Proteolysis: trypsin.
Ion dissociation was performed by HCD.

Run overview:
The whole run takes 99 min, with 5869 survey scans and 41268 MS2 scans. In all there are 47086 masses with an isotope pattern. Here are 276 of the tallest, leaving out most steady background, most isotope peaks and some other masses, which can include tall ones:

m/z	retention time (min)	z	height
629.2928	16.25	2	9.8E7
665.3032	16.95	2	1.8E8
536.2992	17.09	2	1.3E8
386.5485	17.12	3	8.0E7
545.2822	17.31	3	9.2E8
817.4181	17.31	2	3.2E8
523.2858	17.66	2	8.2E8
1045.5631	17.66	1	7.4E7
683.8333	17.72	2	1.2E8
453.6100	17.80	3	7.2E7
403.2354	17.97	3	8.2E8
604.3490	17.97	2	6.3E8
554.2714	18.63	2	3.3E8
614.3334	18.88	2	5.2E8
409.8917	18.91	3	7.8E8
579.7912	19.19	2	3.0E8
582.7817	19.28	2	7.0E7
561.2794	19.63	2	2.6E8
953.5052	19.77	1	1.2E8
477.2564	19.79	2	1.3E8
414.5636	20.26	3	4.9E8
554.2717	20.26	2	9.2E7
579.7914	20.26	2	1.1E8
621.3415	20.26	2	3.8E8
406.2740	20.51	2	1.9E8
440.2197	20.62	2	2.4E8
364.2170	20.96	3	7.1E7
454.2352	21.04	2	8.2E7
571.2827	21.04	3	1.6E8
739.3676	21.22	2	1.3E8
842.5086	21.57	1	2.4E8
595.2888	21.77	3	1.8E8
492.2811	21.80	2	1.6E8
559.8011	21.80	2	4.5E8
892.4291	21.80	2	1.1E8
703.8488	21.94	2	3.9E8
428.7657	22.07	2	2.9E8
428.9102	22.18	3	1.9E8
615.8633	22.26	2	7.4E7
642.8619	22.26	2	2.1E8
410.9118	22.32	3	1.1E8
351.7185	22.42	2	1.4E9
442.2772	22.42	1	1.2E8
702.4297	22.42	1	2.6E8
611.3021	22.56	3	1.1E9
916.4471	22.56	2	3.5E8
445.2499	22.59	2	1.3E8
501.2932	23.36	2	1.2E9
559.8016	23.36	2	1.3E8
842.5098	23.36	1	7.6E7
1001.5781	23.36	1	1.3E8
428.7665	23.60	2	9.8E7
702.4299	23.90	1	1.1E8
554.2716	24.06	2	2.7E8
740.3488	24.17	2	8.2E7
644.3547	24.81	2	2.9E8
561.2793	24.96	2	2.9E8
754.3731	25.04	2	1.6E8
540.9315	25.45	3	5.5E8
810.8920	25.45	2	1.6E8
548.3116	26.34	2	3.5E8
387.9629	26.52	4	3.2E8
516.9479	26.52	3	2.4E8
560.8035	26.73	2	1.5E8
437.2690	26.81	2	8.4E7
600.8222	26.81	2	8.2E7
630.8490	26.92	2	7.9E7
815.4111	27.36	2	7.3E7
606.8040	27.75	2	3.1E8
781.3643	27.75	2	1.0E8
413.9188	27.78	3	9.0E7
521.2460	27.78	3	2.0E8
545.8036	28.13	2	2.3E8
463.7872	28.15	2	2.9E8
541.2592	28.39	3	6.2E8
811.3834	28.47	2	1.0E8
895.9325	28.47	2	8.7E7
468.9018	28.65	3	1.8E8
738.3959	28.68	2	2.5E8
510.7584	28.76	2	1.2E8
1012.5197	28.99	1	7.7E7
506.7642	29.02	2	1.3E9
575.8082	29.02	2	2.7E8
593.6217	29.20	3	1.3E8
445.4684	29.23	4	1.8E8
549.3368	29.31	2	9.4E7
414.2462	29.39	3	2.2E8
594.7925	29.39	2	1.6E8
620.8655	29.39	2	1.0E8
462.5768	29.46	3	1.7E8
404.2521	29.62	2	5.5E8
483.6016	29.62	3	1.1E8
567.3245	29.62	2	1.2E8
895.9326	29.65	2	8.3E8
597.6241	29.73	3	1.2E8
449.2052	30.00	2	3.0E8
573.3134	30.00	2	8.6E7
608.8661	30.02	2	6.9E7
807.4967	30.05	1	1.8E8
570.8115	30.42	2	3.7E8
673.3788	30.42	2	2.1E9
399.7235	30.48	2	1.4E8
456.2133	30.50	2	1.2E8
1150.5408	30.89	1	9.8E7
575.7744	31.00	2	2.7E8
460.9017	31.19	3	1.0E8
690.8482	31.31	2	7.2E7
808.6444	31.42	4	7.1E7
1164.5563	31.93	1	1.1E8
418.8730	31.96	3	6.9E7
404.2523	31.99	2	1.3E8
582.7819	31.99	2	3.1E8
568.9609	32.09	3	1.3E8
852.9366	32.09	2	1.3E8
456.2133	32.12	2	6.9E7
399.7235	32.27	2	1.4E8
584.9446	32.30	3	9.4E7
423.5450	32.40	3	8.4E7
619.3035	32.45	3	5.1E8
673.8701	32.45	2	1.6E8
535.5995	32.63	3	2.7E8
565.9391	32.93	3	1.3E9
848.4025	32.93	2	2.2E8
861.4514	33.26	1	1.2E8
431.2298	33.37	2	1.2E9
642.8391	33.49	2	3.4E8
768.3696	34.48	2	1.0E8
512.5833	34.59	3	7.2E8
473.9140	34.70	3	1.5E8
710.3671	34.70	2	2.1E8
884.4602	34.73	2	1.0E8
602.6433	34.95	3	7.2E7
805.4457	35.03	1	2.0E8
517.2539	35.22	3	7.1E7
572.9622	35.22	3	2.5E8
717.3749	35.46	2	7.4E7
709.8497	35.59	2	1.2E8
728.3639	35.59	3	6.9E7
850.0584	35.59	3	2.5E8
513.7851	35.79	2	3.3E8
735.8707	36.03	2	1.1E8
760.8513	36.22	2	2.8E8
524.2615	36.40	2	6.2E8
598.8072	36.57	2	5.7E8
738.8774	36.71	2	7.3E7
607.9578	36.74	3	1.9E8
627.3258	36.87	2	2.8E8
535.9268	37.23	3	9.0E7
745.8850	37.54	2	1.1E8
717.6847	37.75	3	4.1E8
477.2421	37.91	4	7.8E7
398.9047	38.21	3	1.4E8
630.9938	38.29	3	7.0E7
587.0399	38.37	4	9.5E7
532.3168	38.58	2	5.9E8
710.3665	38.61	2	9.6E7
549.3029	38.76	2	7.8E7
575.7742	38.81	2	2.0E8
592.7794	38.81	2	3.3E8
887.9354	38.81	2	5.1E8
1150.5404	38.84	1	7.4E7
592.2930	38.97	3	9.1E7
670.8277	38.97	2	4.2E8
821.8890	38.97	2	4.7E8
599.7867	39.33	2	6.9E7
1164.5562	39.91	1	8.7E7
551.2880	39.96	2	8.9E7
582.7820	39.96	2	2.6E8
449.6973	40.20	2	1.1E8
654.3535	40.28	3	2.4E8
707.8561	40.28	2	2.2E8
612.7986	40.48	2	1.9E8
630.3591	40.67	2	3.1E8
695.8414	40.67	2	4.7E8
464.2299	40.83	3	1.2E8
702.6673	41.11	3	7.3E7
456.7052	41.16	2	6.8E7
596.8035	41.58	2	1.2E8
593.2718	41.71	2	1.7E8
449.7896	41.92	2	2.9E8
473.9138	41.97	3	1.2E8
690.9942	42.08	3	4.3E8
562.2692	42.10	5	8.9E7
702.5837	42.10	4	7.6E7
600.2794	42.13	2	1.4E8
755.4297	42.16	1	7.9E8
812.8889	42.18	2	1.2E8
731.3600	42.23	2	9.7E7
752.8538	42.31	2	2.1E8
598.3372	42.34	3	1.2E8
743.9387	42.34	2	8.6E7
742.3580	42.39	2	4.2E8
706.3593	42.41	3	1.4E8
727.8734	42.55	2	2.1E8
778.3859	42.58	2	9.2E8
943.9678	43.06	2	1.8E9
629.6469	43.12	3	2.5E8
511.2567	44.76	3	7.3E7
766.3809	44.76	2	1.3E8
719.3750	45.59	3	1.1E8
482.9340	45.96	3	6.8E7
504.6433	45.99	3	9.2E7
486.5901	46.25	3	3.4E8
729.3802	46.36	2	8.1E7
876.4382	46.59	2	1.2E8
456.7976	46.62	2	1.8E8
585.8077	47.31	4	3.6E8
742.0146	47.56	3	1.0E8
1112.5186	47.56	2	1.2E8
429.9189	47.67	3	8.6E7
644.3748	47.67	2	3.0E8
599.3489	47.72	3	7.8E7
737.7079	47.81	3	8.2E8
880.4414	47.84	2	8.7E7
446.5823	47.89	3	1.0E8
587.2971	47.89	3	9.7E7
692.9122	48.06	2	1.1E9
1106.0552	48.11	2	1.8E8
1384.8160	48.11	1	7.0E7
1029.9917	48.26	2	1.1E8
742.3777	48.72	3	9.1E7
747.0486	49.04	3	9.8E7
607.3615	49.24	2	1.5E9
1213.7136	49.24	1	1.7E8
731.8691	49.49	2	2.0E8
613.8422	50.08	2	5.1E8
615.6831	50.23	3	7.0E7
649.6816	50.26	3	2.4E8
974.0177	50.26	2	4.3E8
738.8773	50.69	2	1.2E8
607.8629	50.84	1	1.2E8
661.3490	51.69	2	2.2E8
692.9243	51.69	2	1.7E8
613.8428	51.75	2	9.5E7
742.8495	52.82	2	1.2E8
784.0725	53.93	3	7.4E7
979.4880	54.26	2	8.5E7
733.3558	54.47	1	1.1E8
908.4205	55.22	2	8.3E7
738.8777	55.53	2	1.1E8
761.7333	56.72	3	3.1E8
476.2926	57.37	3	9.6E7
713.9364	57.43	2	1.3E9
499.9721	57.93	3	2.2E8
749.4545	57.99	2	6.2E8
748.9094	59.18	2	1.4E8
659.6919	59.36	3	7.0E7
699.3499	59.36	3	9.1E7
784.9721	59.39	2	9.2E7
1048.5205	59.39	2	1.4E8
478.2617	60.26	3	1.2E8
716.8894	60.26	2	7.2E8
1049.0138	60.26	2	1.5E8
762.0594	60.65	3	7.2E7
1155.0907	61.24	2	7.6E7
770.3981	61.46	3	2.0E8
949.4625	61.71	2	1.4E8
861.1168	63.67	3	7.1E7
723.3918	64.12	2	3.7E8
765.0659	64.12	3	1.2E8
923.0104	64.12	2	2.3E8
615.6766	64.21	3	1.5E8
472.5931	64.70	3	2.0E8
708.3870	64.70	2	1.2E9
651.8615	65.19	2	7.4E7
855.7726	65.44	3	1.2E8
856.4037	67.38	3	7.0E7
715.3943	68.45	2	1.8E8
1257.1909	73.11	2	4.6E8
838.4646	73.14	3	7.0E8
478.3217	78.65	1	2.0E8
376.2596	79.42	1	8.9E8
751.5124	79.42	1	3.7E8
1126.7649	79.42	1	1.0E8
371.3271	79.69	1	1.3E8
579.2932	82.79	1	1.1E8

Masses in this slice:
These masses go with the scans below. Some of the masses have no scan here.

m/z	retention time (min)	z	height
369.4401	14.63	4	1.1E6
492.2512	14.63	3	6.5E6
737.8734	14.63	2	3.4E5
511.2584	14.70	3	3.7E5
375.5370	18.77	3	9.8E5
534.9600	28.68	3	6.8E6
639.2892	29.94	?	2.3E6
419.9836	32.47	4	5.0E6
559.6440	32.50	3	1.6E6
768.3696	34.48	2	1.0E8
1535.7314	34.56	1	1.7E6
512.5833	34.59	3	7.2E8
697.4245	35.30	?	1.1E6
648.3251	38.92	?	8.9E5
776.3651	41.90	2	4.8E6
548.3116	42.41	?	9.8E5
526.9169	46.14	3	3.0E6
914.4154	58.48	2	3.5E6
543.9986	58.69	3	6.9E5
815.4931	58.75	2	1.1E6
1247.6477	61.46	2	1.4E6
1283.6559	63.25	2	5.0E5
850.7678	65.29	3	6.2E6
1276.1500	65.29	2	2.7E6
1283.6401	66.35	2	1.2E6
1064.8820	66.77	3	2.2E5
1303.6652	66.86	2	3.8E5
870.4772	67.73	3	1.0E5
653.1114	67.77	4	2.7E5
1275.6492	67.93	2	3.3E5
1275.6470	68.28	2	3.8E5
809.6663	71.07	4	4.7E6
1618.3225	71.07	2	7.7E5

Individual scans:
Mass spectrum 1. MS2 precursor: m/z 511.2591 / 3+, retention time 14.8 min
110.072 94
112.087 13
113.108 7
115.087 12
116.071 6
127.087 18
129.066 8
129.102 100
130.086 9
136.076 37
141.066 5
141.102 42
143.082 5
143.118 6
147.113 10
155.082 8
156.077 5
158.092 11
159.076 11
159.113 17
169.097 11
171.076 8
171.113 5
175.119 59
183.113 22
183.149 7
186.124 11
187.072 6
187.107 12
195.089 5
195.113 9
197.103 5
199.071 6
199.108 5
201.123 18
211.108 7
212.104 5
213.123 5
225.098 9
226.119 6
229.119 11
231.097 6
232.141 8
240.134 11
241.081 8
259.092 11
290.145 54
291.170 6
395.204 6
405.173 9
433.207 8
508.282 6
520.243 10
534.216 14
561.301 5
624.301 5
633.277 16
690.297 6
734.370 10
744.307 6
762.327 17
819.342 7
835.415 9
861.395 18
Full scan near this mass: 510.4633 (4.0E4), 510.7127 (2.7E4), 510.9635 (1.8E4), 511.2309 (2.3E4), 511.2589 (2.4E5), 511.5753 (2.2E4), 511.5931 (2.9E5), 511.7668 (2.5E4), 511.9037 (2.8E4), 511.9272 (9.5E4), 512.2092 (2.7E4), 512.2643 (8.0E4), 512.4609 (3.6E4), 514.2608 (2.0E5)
What it could be:
  KEEVK(+57.02)VEVEDDR (confidence 0.50)
  KEE(+57.02)VKVEVEDDR (confidence 0.10)
  K(+57.02)EEVKVEVEDDR (confidence 0.10)
  something unlisted (confidence 0.30)
Same sequence; the site is what is uncertain.
Peak labels, assuming the first: 112.087: imm R-NH3 | 158.092: y1-NH3 | 175.119: y1 | 240.134: b2-H2O | 290.145: y2 | 405.173: y3 | 534.216: y4 | 633.277: y5 | 762.327: y6 | 861.395: y7

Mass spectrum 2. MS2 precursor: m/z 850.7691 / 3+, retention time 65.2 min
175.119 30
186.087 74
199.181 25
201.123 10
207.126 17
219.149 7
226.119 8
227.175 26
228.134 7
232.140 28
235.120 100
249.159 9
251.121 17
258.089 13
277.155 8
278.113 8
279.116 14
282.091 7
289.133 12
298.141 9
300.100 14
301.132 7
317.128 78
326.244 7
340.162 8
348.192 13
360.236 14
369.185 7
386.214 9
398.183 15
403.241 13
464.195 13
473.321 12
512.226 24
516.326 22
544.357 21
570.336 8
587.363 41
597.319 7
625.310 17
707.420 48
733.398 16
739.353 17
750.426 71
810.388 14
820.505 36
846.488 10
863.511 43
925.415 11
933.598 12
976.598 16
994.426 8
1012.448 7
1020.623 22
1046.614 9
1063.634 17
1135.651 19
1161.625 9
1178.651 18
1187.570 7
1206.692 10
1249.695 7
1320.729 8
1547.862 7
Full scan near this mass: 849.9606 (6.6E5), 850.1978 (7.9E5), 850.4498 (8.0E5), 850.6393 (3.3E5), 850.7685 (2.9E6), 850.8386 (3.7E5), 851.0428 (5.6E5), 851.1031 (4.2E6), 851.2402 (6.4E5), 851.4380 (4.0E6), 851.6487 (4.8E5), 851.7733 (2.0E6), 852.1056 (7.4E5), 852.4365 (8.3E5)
What it could be: not identified

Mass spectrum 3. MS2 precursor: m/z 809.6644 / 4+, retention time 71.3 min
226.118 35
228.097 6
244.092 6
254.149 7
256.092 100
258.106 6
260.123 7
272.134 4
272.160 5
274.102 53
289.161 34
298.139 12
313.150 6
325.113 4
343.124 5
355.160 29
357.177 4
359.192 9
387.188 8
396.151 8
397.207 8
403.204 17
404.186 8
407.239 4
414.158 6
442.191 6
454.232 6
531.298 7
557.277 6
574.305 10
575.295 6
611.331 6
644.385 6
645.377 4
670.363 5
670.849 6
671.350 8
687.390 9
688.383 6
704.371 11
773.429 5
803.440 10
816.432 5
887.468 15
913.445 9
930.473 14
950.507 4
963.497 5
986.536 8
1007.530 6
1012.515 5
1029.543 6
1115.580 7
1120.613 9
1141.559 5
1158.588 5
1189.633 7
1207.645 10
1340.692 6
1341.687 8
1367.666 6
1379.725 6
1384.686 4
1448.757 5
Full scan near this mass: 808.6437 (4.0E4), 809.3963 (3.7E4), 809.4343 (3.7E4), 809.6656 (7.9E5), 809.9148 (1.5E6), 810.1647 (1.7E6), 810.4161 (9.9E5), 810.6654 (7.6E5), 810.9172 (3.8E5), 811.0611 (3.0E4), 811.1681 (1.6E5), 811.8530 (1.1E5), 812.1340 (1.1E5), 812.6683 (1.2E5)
What it could be: no peptide assigned

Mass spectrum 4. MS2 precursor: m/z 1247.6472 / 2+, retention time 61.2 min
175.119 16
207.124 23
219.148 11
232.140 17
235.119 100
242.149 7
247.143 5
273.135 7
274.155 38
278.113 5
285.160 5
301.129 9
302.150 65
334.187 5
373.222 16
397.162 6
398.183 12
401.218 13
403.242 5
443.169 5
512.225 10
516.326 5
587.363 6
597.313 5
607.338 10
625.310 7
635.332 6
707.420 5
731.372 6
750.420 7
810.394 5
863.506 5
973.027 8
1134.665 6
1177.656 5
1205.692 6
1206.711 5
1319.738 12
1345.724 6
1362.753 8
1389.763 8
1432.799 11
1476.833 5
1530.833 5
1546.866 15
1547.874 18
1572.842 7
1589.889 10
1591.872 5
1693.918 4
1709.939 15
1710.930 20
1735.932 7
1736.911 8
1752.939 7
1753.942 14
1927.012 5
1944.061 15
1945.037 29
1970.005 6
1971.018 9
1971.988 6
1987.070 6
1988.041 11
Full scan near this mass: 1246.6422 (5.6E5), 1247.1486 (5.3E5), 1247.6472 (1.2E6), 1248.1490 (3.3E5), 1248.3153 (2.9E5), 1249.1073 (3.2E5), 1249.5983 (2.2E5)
What it could be:
  NAMFVPHYNLNANSVLYALKGR at M+2 (confidence 0.50)
  something unlisted (confidence 0.50)
Peak labels: 175.119: y1 | 232.140: y2 | 707.420: y6

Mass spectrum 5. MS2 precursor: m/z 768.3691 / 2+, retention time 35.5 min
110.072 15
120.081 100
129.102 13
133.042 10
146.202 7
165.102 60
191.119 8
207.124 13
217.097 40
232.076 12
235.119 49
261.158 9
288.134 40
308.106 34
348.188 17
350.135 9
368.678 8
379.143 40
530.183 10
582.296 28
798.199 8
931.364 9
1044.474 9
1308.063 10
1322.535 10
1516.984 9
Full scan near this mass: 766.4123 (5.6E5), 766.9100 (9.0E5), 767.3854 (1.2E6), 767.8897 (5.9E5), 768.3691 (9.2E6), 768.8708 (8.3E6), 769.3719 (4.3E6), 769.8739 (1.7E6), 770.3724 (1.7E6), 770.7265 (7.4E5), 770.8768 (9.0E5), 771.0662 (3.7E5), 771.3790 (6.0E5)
What it could be:
  FC(+57.02)ALIDYAPHSNK (confidence 0.85)
  something unlisted (confidence 0.15)
Peak labels: 110.072: imm H | 120.081: imm F | 129.102: y1-H2O | 133.042: imm C(cam) | 207.124: int(PH-CO) | 232.076: int(C(+57.02)A) | 235.119: int(PH) | 261.158: y2 | 308.106: b2 | 348.188: y3 | 350.135: int(DYA) | 379.143: b3 | 582.296: y5

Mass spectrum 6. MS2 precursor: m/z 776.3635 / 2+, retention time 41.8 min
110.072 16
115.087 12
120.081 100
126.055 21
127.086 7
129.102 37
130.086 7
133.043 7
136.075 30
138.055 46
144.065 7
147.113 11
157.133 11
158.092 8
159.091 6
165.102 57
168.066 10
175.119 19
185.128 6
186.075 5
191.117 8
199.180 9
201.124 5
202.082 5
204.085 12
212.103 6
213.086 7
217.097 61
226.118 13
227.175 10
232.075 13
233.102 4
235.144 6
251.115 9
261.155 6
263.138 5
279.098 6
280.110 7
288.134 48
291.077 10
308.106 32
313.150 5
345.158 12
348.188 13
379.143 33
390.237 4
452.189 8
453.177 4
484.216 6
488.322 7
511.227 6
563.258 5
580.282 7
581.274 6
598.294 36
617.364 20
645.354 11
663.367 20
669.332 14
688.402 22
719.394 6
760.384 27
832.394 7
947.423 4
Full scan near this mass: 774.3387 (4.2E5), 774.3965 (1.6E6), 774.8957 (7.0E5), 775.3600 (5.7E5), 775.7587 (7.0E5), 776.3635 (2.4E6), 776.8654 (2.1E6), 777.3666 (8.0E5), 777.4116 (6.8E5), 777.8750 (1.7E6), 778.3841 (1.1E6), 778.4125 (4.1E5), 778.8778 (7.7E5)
Compared with scan 5, the neutral mass is about 15.99 Da heavier. The peaks in common include scan 5's b2, b3, y2 and y3. Shifted by that mass: that scan's y5 to 598.294.
What it could be:
  FC(+57.02)ALIDYAPH(+15.99)SNK (confidence 0.55)
  FC(+57.02)ALIDYAP(+15.99)HSNK (confidence 0.20)
  something unlisted (confidence 0.25)
Same sequence; the site is what is uncertain.
Peak labels, assuming the first: 110.072: imm H | 120.081: imm F | 129.102: y1-H2O | 130.086: y1-NH3 | 133.043: imm C(cam) | 136.075: imm Y | 147.113: y1 | 261.155: y2 | 280.110: a2 | 308.106: b2 | 345.158: int(C(+57.02)AL) | 348.188: y3 | 379.143: b3 | 452.189: int(PH(+15.99)SN) | 484.216: y4-NH3 | 580.282: y5-H2O | 598.294: y5 | 669.332: y6 | 832.394: y7 | 947.423: y8

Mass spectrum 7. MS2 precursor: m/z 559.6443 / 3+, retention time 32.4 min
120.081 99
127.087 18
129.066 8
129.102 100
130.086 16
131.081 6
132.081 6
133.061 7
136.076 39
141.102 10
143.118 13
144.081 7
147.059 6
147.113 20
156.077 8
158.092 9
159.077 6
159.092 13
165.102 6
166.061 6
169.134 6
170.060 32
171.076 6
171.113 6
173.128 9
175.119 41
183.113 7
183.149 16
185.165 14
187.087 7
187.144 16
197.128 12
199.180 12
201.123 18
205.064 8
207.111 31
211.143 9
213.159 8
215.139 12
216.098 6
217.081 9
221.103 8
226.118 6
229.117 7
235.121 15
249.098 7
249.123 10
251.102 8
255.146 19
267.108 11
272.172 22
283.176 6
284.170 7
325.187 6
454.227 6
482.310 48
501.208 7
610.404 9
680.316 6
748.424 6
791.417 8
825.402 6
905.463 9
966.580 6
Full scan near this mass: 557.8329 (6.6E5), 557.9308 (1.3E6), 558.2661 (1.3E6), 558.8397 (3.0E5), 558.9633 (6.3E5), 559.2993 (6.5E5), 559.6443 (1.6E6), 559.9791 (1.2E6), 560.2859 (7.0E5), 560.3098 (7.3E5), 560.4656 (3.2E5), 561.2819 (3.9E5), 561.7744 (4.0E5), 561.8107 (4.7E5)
What it could be:
  SFEHPLNELKPIPR (confidence 0.99)
Peak labels: 120.081: imm F | 158.092: y1-NH3 | 175.119: y1 | 207.111: a2 | 255.146: y2-NH3 | 272.172: y2 | 325.187: int(PLN) | 454.227: int(PLNE) | 482.310: y4 | 501.208: b4 | 610.404: y5 | 825.402: b7 | 966.580: y8

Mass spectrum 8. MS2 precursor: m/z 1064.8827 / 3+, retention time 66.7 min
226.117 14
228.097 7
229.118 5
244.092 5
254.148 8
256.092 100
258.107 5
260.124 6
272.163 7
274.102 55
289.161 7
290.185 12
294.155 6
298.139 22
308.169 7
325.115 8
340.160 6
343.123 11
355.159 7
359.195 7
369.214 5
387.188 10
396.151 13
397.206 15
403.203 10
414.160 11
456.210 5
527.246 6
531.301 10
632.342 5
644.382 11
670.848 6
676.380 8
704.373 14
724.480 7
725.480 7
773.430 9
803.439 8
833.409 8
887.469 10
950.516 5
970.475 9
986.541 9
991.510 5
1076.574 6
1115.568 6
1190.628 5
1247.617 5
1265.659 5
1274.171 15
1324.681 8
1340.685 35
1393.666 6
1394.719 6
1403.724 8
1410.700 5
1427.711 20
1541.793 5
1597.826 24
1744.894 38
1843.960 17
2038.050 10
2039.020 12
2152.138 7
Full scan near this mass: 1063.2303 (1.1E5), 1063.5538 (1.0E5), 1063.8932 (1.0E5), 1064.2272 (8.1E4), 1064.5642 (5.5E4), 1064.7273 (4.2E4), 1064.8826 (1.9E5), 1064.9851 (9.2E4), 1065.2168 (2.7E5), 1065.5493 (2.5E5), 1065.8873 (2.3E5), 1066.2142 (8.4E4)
What it could be:
  DSAISATPAEVLGHVFGLSPQEVNELKNNR (confidence 0.99)
Peak labels: 226.117: int(PQ) | 229.118: int(EV) | 244.092: int(NE) | 256.092: b3-H2O | 258.107: int(QE) | 260.124: int(SAT) | 274.102: b3 | 289.161: y2 | 294.155: int(GHV) | 298.139: int(PAE) | 308.169: int(LGH) | 355.159: int(PQE) | 387.188: b4 | 397.206: int(PAEV) | 403.203: y3 | 456.210: b5-H2O | 527.246: b6-H2O | 531.301: y4 | 644.382: y5 | 670.848: y11++ | 773.430: y6 | 887.469: y7 | 986.541: y8 | 1115.568: y9 | 1265.659: y23-NH3++ | 1274.171: y23++ | 1324.681: y24++ | 1340.685: y11 | 1394.719: y26-H2O++ | 1403.724: y26++ | 1410.700: y12-NH3 | 1427.711: y12 | 1597.826: y14 | 1744.894: y15 | 1843.960: y16 | 2038.050: y18

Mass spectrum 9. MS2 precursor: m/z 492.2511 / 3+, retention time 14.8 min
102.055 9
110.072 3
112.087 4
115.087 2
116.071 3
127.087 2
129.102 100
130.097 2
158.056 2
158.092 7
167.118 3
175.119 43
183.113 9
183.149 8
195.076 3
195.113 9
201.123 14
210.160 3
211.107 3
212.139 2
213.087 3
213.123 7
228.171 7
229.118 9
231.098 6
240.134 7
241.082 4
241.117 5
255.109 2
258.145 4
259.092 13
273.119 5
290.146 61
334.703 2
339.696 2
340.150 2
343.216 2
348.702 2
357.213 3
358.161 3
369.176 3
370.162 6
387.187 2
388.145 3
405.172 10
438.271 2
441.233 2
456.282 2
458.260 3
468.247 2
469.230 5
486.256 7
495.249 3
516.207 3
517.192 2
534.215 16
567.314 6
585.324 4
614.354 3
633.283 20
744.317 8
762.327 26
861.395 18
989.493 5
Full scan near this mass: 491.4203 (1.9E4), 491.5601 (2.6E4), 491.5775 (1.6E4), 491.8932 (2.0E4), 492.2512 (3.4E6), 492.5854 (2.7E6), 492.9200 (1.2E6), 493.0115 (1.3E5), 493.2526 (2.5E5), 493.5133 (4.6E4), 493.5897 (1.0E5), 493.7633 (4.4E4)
What it could be:
  KEEVKVEVEDDR (confidence 0.99)
Peak labels: 102.055: imm E | 112.087: imm R-NH3 | 158.092: y1-NH3 | 175.119: y1 | 201.123: int(EV-CO) | 211.107: int(EV-H2O) | 228.171: int(VK) | 229.118: int(EV) | 231.098: int(EE-CO) | 240.134: b2-H2O | 241.082: int(EE-H2O) | 241.117: b2-NH3 | 258.145: b2 | 259.092: int(EE) | 273.119: y2-NH3 | 290.146: y2 | 340.150: int(EEV-H2O) | 348.702: b6-NH3++ | 357.213: b6++ | 358.161: int(EEV) | 369.176: b3-H2O | 370.162: b3-NH3 | 387.187: b3 | 388.145: y3-NH3 | 405.172: y3 | 456.282: int(EVKV) | 458.260: a4 | 468.247: b4-H2O | 469.230: b4-NH3 | 486.256: b4 | 495.249: y8++ | 516.207: y4-H2O | 517.192: y4-NH3 | 534.215: y4 | 614.354: b5 | 633.283: y5 | 744.317: y6-H2O | 762.327: y6 | 861.395: y7 | 989.493: y8

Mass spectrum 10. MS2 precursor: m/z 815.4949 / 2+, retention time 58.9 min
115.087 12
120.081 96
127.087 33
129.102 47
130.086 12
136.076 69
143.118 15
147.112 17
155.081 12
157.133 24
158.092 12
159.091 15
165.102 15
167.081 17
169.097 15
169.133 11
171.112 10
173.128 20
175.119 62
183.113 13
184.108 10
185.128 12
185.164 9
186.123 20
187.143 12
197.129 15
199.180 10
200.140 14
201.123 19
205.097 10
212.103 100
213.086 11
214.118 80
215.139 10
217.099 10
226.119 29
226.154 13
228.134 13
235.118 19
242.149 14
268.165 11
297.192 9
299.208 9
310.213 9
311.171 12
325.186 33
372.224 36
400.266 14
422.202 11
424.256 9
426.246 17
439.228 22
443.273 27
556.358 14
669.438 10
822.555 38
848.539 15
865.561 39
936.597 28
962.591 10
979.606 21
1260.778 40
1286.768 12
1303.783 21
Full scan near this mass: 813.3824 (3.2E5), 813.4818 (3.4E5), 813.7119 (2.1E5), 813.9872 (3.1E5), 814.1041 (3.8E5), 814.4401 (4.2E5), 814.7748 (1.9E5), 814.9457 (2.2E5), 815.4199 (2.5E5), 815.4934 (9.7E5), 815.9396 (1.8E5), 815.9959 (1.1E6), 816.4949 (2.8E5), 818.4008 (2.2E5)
What it could be:
  GGVLPNINPVLLPK(+43.01)R (confidence 0.90)
Peak labels: 158.092: y1-NH3 | 175.119: y1 | 186.123: a3 | 214.118: b3 | 310.213: int(VLP) | 311.171: int(NPV) | 325.186: int(LPN) | 424.256: b5 | 426.246: y3-NH3 | 439.228: int(PNIN) | 443.273: y3 | 556.358: y4 | 669.438: y5 | 848.539: y7-NH3 | 865.561: y7 | 979.606: y8 | 1286.768: y11-NH3 | 1303.783: y11

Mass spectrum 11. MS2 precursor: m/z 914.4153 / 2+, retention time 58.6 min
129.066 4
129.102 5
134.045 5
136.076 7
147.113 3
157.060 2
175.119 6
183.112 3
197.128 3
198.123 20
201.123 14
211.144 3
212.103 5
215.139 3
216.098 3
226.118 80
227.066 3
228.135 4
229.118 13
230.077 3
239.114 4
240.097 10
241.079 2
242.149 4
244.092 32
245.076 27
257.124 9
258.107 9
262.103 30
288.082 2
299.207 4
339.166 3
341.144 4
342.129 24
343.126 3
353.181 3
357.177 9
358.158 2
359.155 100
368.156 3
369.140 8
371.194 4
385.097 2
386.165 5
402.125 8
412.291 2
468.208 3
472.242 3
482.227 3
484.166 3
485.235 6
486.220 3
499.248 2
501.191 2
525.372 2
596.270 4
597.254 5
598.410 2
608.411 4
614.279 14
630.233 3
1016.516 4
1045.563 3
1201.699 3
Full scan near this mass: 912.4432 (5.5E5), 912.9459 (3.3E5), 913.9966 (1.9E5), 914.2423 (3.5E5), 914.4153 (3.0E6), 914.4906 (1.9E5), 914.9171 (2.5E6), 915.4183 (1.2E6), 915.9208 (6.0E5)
What it could be:
  DLQQEINDGDVEIPQD (confidence 0.99)
Peak labels: 134.045: y1 | 198.123: int(PQ-CO) | 201.123: a2 | 211.144: int(IP) | 226.118: int(PQ) | 228.135: int(IN) | 229.118: b2 | 230.077: int(ND) | 240.097: int(QE-H2O) | 242.149: int(LQ) | 244.092: y2-H2O | 245.076: y2-NH3 | 257.124: int(QQ) | 258.107: int(QE) | 262.103: y2 | 288.082: int(DGD) | 339.166: b3-H2O | 341.144: y3-H2O | 342.129: y3-NH3 | 353.181: int(QEI-H2O) | 357.177: b3 | 359.155: y3 | 368.156: int(QQE-H2O) | 371.194: int(QEI) | 386.165: int(QQE) | 402.125: int(NDGD) | 468.208: b4-NH3 | 472.242: y4 | 485.235: b4 | 499.248: int(LQQE) | 596.270: b5-H2O | 597.254: b5-NH3 | 614.279: b5

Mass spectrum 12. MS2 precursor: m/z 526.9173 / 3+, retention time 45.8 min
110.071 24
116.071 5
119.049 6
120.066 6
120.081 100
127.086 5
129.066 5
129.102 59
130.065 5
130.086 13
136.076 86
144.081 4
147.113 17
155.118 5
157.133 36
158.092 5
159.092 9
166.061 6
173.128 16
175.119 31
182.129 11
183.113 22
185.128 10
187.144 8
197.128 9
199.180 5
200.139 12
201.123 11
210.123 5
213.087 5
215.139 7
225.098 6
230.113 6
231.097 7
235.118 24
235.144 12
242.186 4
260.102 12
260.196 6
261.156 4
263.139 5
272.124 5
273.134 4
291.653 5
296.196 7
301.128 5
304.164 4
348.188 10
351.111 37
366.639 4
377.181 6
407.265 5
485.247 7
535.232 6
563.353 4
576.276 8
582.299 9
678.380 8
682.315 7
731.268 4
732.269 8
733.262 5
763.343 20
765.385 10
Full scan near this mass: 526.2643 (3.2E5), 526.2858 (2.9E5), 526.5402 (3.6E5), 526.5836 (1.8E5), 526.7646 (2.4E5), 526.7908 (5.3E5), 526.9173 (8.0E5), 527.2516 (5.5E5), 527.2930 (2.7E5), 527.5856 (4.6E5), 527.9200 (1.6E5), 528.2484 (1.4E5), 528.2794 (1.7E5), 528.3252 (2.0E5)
Relative to scan 5, this peptide measures about 43.01 Da heavier. Shared peaks include that scan's y2, y3 and y5. Shifted by that mass: that scan's b2 to 351.111.
What it could be:
  (+43.01)-FC(+57.02)ALIDYAPHSNK (confidence 0.90)
Peak labels: 110.071: imm H | 120.081: imm F | 129.102: y1-H2O | 130.086: y1-NH3 | 136.076: imm Y | 147.113: y1 | 157.133: int(AL-CO) | 185.128: int(AL) | 225.098: int(HS) | 235.118: int(PH) | 261.156: y2 | 291.653: y5++ | 348.188: y3 | 351.111: b2 | 485.247: y4 | 535.232: b4 | 582.299: y5 | 763.343: b6

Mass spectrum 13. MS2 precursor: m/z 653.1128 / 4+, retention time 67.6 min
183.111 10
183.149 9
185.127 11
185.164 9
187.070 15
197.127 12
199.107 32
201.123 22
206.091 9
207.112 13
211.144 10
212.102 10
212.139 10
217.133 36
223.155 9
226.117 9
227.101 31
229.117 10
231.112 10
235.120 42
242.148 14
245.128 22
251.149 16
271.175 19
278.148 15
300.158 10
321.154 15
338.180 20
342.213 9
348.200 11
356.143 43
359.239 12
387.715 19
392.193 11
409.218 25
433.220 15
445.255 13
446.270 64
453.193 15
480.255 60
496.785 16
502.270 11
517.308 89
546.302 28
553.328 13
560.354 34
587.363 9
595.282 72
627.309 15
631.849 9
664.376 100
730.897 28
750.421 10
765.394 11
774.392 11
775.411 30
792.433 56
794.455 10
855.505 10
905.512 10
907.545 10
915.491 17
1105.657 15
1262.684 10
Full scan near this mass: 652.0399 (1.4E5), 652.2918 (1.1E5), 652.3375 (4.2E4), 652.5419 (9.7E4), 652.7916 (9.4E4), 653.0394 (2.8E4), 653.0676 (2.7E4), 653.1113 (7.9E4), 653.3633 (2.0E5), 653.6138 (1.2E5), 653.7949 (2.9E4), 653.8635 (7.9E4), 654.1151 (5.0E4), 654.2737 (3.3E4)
What it could be:
  TPPHIPLVHLPEEPFLQFASALR (confidence 0.99)
Peak labels: 183.149: int(IP-CO) | 185.127: int(AL) | 199.107: b2 | 211.144: int(IP) | 217.133: int(PF-CO) | 223.155: int(HI-CO) | 227.101: int(PE) | 235.120: int(PH) | 242.148: int(LQ) | 245.128: int(PF) | 251.149: int(HI) | 271.175: y2-NH3 | 278.148: b3-H2O | 342.213: y3-NH3 | 348.200: int(PHI) | 356.143: int(PEE) | 359.239: y3 | 387.715: y7-H2O++ | 433.220: b4 | 445.255: int(PPHI) | 446.270: y4 | 453.193: int(PEEP) | 496.785: b9++ | 517.308: y5 | 546.302: b5 | 553.328: b10++ | 560.354: int(PLVHL) | 664.376: y6 | 730.897: b13++ | 775.411: y7-NH3 | 792.433: y7 | 855.505: b8 | 905.512: y8 | 1105.657: b10

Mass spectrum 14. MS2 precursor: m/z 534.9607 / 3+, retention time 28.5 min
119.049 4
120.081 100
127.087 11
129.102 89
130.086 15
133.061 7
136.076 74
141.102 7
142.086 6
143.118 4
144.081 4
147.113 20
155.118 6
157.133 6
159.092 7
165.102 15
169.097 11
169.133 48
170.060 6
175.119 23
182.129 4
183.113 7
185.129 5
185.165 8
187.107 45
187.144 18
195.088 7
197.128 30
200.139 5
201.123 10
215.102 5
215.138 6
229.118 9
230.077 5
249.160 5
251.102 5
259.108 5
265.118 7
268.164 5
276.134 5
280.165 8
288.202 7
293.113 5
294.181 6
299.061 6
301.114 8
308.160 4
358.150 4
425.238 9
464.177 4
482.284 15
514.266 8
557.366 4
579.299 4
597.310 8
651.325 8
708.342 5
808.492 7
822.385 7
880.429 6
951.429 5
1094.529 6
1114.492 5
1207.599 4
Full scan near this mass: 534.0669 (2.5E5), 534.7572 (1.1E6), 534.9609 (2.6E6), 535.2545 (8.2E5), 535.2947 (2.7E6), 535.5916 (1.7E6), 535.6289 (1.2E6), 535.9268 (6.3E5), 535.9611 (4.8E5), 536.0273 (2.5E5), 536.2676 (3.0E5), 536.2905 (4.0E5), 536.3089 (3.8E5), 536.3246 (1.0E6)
What it could be:
  KAPVIDVTQHGYFK (confidence 0.99)
Peak labels: 120.081: imm F | 129.102: y1-H2O | 130.086: y1-NH3 | 136.076: imm Y | 147.113: y1 | 182.129: b2-H2O | 183.113: b2-NH3 | 200.139: b2 | 268.164: int(APV) | 280.165: b3-NH3 | 294.181: y2 | 358.150: int(HGY) | 425.238: int(PVID) | 514.266: y4 | 651.325: y5 | 880.429: y7 | 1094.529: y9 | 1207.599: y10

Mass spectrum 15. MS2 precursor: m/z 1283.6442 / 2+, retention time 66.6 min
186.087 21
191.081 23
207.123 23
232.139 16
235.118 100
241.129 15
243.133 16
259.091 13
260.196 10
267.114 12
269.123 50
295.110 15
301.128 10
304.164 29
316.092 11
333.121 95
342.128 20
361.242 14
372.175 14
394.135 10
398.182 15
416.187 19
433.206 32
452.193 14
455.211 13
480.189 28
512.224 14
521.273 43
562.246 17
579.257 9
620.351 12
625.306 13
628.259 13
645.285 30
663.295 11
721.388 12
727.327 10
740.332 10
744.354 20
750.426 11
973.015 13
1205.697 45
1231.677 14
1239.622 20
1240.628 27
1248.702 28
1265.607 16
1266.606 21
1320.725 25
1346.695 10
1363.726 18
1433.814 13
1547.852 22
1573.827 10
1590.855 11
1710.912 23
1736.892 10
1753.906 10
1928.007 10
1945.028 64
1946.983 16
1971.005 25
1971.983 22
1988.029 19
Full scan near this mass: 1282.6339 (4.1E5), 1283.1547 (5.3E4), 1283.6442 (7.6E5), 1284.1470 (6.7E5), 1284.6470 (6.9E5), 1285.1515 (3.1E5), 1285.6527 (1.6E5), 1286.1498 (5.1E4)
What it could be:
  NAM(+15.99)FVPHYNLNANSVLYALK(+58.01)GR (confidence 0.35)
  something unlisted (confidence 0.65)
Peak labels: 186.087: b2 | 232.139: y2 | 269.123: b3-CH4SO | 316.092: b3-NH3 | 333.121: b3 | 398.182: int(PHY) | 452.193: a4 | 480.189: b4 | 512.224: int(PHYN) | 579.257: b5 | 625.306: int(PHYNL) | 1231.677: y11-H2O | 1346.695: y12-NH3 | 1363.726: y12 | 1573.827: y14-NH3 | 1590.855: y14 | 1736.892: y15-NH3 | 1753.906: y15 | 1971.005: y17-NH3 | 1988.029: y17

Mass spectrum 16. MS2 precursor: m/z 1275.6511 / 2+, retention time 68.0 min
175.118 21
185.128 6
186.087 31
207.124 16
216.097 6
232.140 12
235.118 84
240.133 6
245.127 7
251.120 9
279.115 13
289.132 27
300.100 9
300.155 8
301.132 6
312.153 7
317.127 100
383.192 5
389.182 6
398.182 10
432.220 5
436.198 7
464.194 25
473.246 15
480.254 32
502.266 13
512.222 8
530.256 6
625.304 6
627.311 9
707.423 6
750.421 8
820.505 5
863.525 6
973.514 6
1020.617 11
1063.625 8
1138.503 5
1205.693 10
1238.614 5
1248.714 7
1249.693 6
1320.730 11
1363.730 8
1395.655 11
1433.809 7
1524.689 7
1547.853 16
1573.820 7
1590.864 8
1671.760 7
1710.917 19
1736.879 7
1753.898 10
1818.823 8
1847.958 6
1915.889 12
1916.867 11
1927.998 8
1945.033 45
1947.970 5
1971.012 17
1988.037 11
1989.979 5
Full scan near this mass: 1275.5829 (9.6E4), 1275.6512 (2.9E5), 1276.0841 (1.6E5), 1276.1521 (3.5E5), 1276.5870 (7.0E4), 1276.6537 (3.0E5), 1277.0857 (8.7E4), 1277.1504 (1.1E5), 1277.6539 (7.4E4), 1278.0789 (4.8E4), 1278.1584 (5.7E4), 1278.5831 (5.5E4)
What it could be: not identified

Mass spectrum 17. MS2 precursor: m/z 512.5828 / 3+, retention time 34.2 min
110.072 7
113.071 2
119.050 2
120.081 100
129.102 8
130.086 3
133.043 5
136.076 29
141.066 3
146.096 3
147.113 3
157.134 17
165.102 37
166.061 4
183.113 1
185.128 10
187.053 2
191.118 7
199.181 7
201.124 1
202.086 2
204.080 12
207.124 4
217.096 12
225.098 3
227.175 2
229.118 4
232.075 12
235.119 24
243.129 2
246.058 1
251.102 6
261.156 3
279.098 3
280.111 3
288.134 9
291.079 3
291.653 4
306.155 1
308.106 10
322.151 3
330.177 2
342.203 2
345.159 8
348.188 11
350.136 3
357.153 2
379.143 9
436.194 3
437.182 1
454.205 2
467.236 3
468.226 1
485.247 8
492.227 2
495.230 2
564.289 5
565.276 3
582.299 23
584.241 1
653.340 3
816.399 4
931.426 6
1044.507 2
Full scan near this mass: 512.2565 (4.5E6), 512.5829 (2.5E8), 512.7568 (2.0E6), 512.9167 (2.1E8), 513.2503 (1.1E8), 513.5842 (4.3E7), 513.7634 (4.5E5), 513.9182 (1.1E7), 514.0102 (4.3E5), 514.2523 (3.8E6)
The same neutral mass as scan 5, at another charge. The peaks in common include that scan's b2, b3, y2, y3 and y5.
What it could be:
  FC(+57.02)ALIDYAPHSNK (confidence 0.99)
Peak labels: 110.072: imm H | 120.081: imm F | 129.102: y1-H2O | 130.086: y1-NH3 | 133.043: imm C(cam) | 136.076: imm Y | 147.113: y1 | 157.134: int(AL-CO) | 185.128: int(AL) | 199.181: int(LI-CO) | 201.124: int(ID-CO) | 204.080: int(C(+57.02)A-CO) | 207.124: int(PH-CO) | 225.098: int(HS) | 227.175: int(LI) | 229.118: int(ID) | 232.075: int(C(+57.02)A) | 235.119: int(PH) | 243.129: y4++ | 251.102: int(DY-CO) | 261.156: y2 | 279.098: int(DY) | 280.111: a2 | 291.653: y5++ | 306.155: int(APH) | 308.106: b2 | 322.151: int(PHS) | 330.177: y3-H2O | 342.203: int(LID) | 345.159: int(C(+57.02)AL) | 348.188: y3 | 350.136: int(DYA) | 379.143: b3 | 436.194: int(PHSN) | 467.236: y4-H2O | 485.247: y4 | 492.227: b4 | 564.289: y5-H2O | 565.276: y5-NH3 | 582.299: y5 | 653.340: y6 | 816.399: y7 | 931.426: y8 | 1044.507: y9

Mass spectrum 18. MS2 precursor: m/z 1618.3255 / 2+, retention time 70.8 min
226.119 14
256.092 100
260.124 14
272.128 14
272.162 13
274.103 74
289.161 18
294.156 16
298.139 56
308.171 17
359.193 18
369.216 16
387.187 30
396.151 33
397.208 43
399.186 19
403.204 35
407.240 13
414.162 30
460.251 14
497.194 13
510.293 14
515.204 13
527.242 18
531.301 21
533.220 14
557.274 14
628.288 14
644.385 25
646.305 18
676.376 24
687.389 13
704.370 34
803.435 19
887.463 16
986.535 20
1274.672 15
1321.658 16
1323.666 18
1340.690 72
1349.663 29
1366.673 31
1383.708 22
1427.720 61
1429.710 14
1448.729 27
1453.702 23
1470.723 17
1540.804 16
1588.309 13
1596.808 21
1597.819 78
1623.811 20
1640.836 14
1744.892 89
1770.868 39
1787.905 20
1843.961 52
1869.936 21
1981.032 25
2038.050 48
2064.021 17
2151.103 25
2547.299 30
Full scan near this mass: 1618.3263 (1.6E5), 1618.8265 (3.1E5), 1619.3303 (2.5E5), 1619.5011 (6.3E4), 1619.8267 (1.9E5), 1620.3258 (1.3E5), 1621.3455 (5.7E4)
What it could be: no reliable match

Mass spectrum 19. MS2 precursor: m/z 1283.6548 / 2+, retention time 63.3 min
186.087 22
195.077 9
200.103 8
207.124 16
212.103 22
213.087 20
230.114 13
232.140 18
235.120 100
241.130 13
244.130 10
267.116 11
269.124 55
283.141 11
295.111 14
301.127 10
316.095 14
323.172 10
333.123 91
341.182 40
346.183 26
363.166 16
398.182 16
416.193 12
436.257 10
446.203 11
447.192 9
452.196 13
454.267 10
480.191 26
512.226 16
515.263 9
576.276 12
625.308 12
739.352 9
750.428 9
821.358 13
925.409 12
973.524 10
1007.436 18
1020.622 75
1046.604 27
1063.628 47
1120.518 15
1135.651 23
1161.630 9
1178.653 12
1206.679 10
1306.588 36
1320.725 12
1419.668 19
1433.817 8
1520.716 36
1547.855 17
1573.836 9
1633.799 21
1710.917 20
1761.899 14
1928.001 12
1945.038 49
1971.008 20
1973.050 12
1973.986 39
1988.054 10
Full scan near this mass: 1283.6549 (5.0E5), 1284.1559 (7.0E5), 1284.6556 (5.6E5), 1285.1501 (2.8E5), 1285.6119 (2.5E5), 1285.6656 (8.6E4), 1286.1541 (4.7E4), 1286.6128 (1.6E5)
What it could be:
  NAM(+15.99)FVPHYNLNANSVLYALK(+58.01)GR (confidence 0.35)
  something unlisted (confidence 0.65)
Peak labels: 186.087: b2 | 232.140: y2 | 269.124: b3-CH4SO | 316.095: b3-NH3 | 333.123: b3 | 416.193: b4-CH4SO | 452.196: a4 | 480.191: b4 | 515.263: b5-CH4SO | 1046.604: y9-H2O | 1161.630: y10-NH3 | 1178.653: y10 | 1573.836: y14-NH3 | 1971.008: y17-NH3

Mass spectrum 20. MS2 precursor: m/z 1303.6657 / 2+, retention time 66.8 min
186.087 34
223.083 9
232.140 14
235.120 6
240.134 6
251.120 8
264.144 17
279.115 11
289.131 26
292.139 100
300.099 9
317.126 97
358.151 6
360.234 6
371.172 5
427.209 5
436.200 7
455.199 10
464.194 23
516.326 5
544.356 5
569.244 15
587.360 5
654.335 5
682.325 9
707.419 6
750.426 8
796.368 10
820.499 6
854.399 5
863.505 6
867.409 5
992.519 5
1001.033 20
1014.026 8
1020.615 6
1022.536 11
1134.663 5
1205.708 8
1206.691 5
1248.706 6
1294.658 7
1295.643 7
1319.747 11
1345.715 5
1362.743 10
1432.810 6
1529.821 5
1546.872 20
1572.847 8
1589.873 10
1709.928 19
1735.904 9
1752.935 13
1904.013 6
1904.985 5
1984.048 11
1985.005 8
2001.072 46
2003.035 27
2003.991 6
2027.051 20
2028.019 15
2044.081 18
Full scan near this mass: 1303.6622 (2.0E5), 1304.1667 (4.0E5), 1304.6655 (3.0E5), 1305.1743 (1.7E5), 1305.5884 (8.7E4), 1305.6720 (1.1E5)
What it could be: no peptide assigned

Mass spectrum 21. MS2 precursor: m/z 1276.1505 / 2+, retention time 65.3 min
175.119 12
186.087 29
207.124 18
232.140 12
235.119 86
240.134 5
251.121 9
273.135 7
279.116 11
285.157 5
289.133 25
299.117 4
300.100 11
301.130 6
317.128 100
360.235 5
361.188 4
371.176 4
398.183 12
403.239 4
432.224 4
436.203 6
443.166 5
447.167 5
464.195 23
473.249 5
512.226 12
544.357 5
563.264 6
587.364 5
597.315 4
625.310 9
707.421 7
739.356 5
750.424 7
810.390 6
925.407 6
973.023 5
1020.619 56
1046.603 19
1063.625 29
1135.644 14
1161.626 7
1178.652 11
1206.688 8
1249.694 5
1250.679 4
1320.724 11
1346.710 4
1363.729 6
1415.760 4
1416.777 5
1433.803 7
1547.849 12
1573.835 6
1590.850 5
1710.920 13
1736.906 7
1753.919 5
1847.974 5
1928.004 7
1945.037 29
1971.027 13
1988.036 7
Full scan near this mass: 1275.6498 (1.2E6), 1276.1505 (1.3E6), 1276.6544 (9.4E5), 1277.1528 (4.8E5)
What it could be:
  NAMFVPH(+15.99)YNLNANSVLYALK(+43.01)GR (confidence 0.25)
  NAMFVP(+15.99)HYNLNANSVLYALK(+43.01)GR (confidence 0.15)
  something unlisted (confidence 0.60)
Same sequence; the site is what is uncertain.
Peak labels, assuming the first: 175.119: y1 | 186.087: b2 | 232.140: y2 | 289.133: a3 | 299.117: b3-H2O | 300.100: b3-NH3 | 317.128: b3 | 403.239: y3 | 436.203: a4 | 447.167: b4-NH3 | 464.195: b4 | 563.264: b5 | 587.364: y5 | 750.424: y6 | 1971.027: y17-H2O

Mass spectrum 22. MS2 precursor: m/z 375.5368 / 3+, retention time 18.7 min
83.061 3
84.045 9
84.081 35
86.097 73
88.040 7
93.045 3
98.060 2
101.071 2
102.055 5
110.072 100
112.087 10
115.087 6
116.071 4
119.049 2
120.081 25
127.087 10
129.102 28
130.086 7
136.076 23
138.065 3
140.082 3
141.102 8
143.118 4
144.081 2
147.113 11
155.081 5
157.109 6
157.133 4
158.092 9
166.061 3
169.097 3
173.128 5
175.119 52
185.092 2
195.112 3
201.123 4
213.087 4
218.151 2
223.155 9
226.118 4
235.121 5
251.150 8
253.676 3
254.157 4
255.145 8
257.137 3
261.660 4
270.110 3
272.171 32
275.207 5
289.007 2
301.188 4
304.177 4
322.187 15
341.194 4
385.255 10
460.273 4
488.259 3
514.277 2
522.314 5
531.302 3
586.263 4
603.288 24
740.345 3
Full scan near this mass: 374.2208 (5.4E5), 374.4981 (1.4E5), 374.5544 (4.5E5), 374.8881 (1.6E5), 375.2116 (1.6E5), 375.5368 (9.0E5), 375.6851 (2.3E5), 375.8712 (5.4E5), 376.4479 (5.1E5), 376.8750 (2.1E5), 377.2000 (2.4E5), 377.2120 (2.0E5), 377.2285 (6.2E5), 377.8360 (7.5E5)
What it could be:
  RPSFDHIPR (confidence 0.99)
Peak labels: 86.097: imm L/I | 88.040: imm D | 110.072: imm H | 112.087: imm R-NH3 | 120.081: imm F | 157.109: y1-H2O | 158.092: y1-NH3 | 175.119: y1 | 185.092: int(PS) | 223.155: int(HI-CO) | 251.150: int(HI) | 255.145: y2-NH3 | 261.660: y4++ | 272.171: y2 | 341.194: b3 | 385.255: y3 | 488.259: b4 | 522.314: y4 | 586.263: b5-NH3 | 603.288: b5 | 740.345: b6

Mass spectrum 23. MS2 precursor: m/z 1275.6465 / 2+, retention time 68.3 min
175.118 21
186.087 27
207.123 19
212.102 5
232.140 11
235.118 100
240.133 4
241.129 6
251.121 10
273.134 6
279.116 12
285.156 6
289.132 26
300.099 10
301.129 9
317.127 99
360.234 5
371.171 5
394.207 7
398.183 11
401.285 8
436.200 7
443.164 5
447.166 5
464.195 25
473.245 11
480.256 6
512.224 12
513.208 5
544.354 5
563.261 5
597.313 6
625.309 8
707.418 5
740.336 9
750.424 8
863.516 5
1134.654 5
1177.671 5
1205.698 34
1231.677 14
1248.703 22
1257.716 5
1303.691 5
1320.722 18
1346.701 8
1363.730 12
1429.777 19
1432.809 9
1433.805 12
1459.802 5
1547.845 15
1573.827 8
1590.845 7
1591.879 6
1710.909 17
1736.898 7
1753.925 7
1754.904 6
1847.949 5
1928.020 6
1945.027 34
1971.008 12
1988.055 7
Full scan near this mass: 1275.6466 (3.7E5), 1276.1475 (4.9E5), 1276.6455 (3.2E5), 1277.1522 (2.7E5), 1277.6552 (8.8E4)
What it could be: no reliable match

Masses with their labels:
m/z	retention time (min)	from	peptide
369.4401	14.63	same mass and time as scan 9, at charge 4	KEEVKVEVEDDR
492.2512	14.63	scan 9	KEEVKVEVEDDR
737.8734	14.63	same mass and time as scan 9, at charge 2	KEEVKVEVEDDR
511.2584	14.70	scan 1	KEEVK(+57.02)VEVEDDR (only a guess)
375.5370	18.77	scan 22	RPSFDHIPR
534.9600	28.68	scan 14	KAPVIDVTQHGYFK
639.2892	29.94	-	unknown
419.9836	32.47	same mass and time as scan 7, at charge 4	SFEHPLNELKPIPR
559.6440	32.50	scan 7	SFEHPLNELKPIPR
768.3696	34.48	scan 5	FC(+57.02)ALIDYAPHSNK
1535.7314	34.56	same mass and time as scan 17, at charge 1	FC(+57.02)ALIDYAPHSNK
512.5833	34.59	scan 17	FC(+57.02)ALIDYAPHSNK
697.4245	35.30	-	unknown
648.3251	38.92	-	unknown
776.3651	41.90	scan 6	FC(+57.02)ALIDYAPH(+15.99)SNK (uncertain)
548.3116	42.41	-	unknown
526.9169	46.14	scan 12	(+43.01)-FC(+57.02)ALIDYAPHSNK
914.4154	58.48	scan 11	DLQQEINDGDVEIPQD
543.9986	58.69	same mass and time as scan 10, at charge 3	GGVLPNINPVLLPK(+43.01)R
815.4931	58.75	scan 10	GGVLPNINPVLLPK(+43.01)R
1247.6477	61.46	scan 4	NAMFVPHYNLNANSVLYALKGR at M+2 (only a guess)
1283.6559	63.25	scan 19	NAM(+15.99)FVPHYNLNANSVLYALK(+58.01)GR (only a guess)
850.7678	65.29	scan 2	unknown
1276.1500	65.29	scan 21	NAMFVPH(+15.99)YNLNANSVLYALK(+43.01)GR (only a guess)
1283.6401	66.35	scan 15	NAM(+15.99)FVPHYNLNANSVLYALK(+58.01)GR (only a guess)
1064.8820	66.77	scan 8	DSAISATPAEVLGHVFGLSPQEVNELKNNR
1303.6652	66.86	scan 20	unknown
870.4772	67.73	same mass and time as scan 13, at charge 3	TPPHIPLVHLPEEPFLQFASALR
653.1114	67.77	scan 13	TPPHIPLVHLPEEPFLQFASALR
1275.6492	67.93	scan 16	unknown
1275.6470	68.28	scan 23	unknown
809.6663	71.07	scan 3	unknown
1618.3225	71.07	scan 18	unknown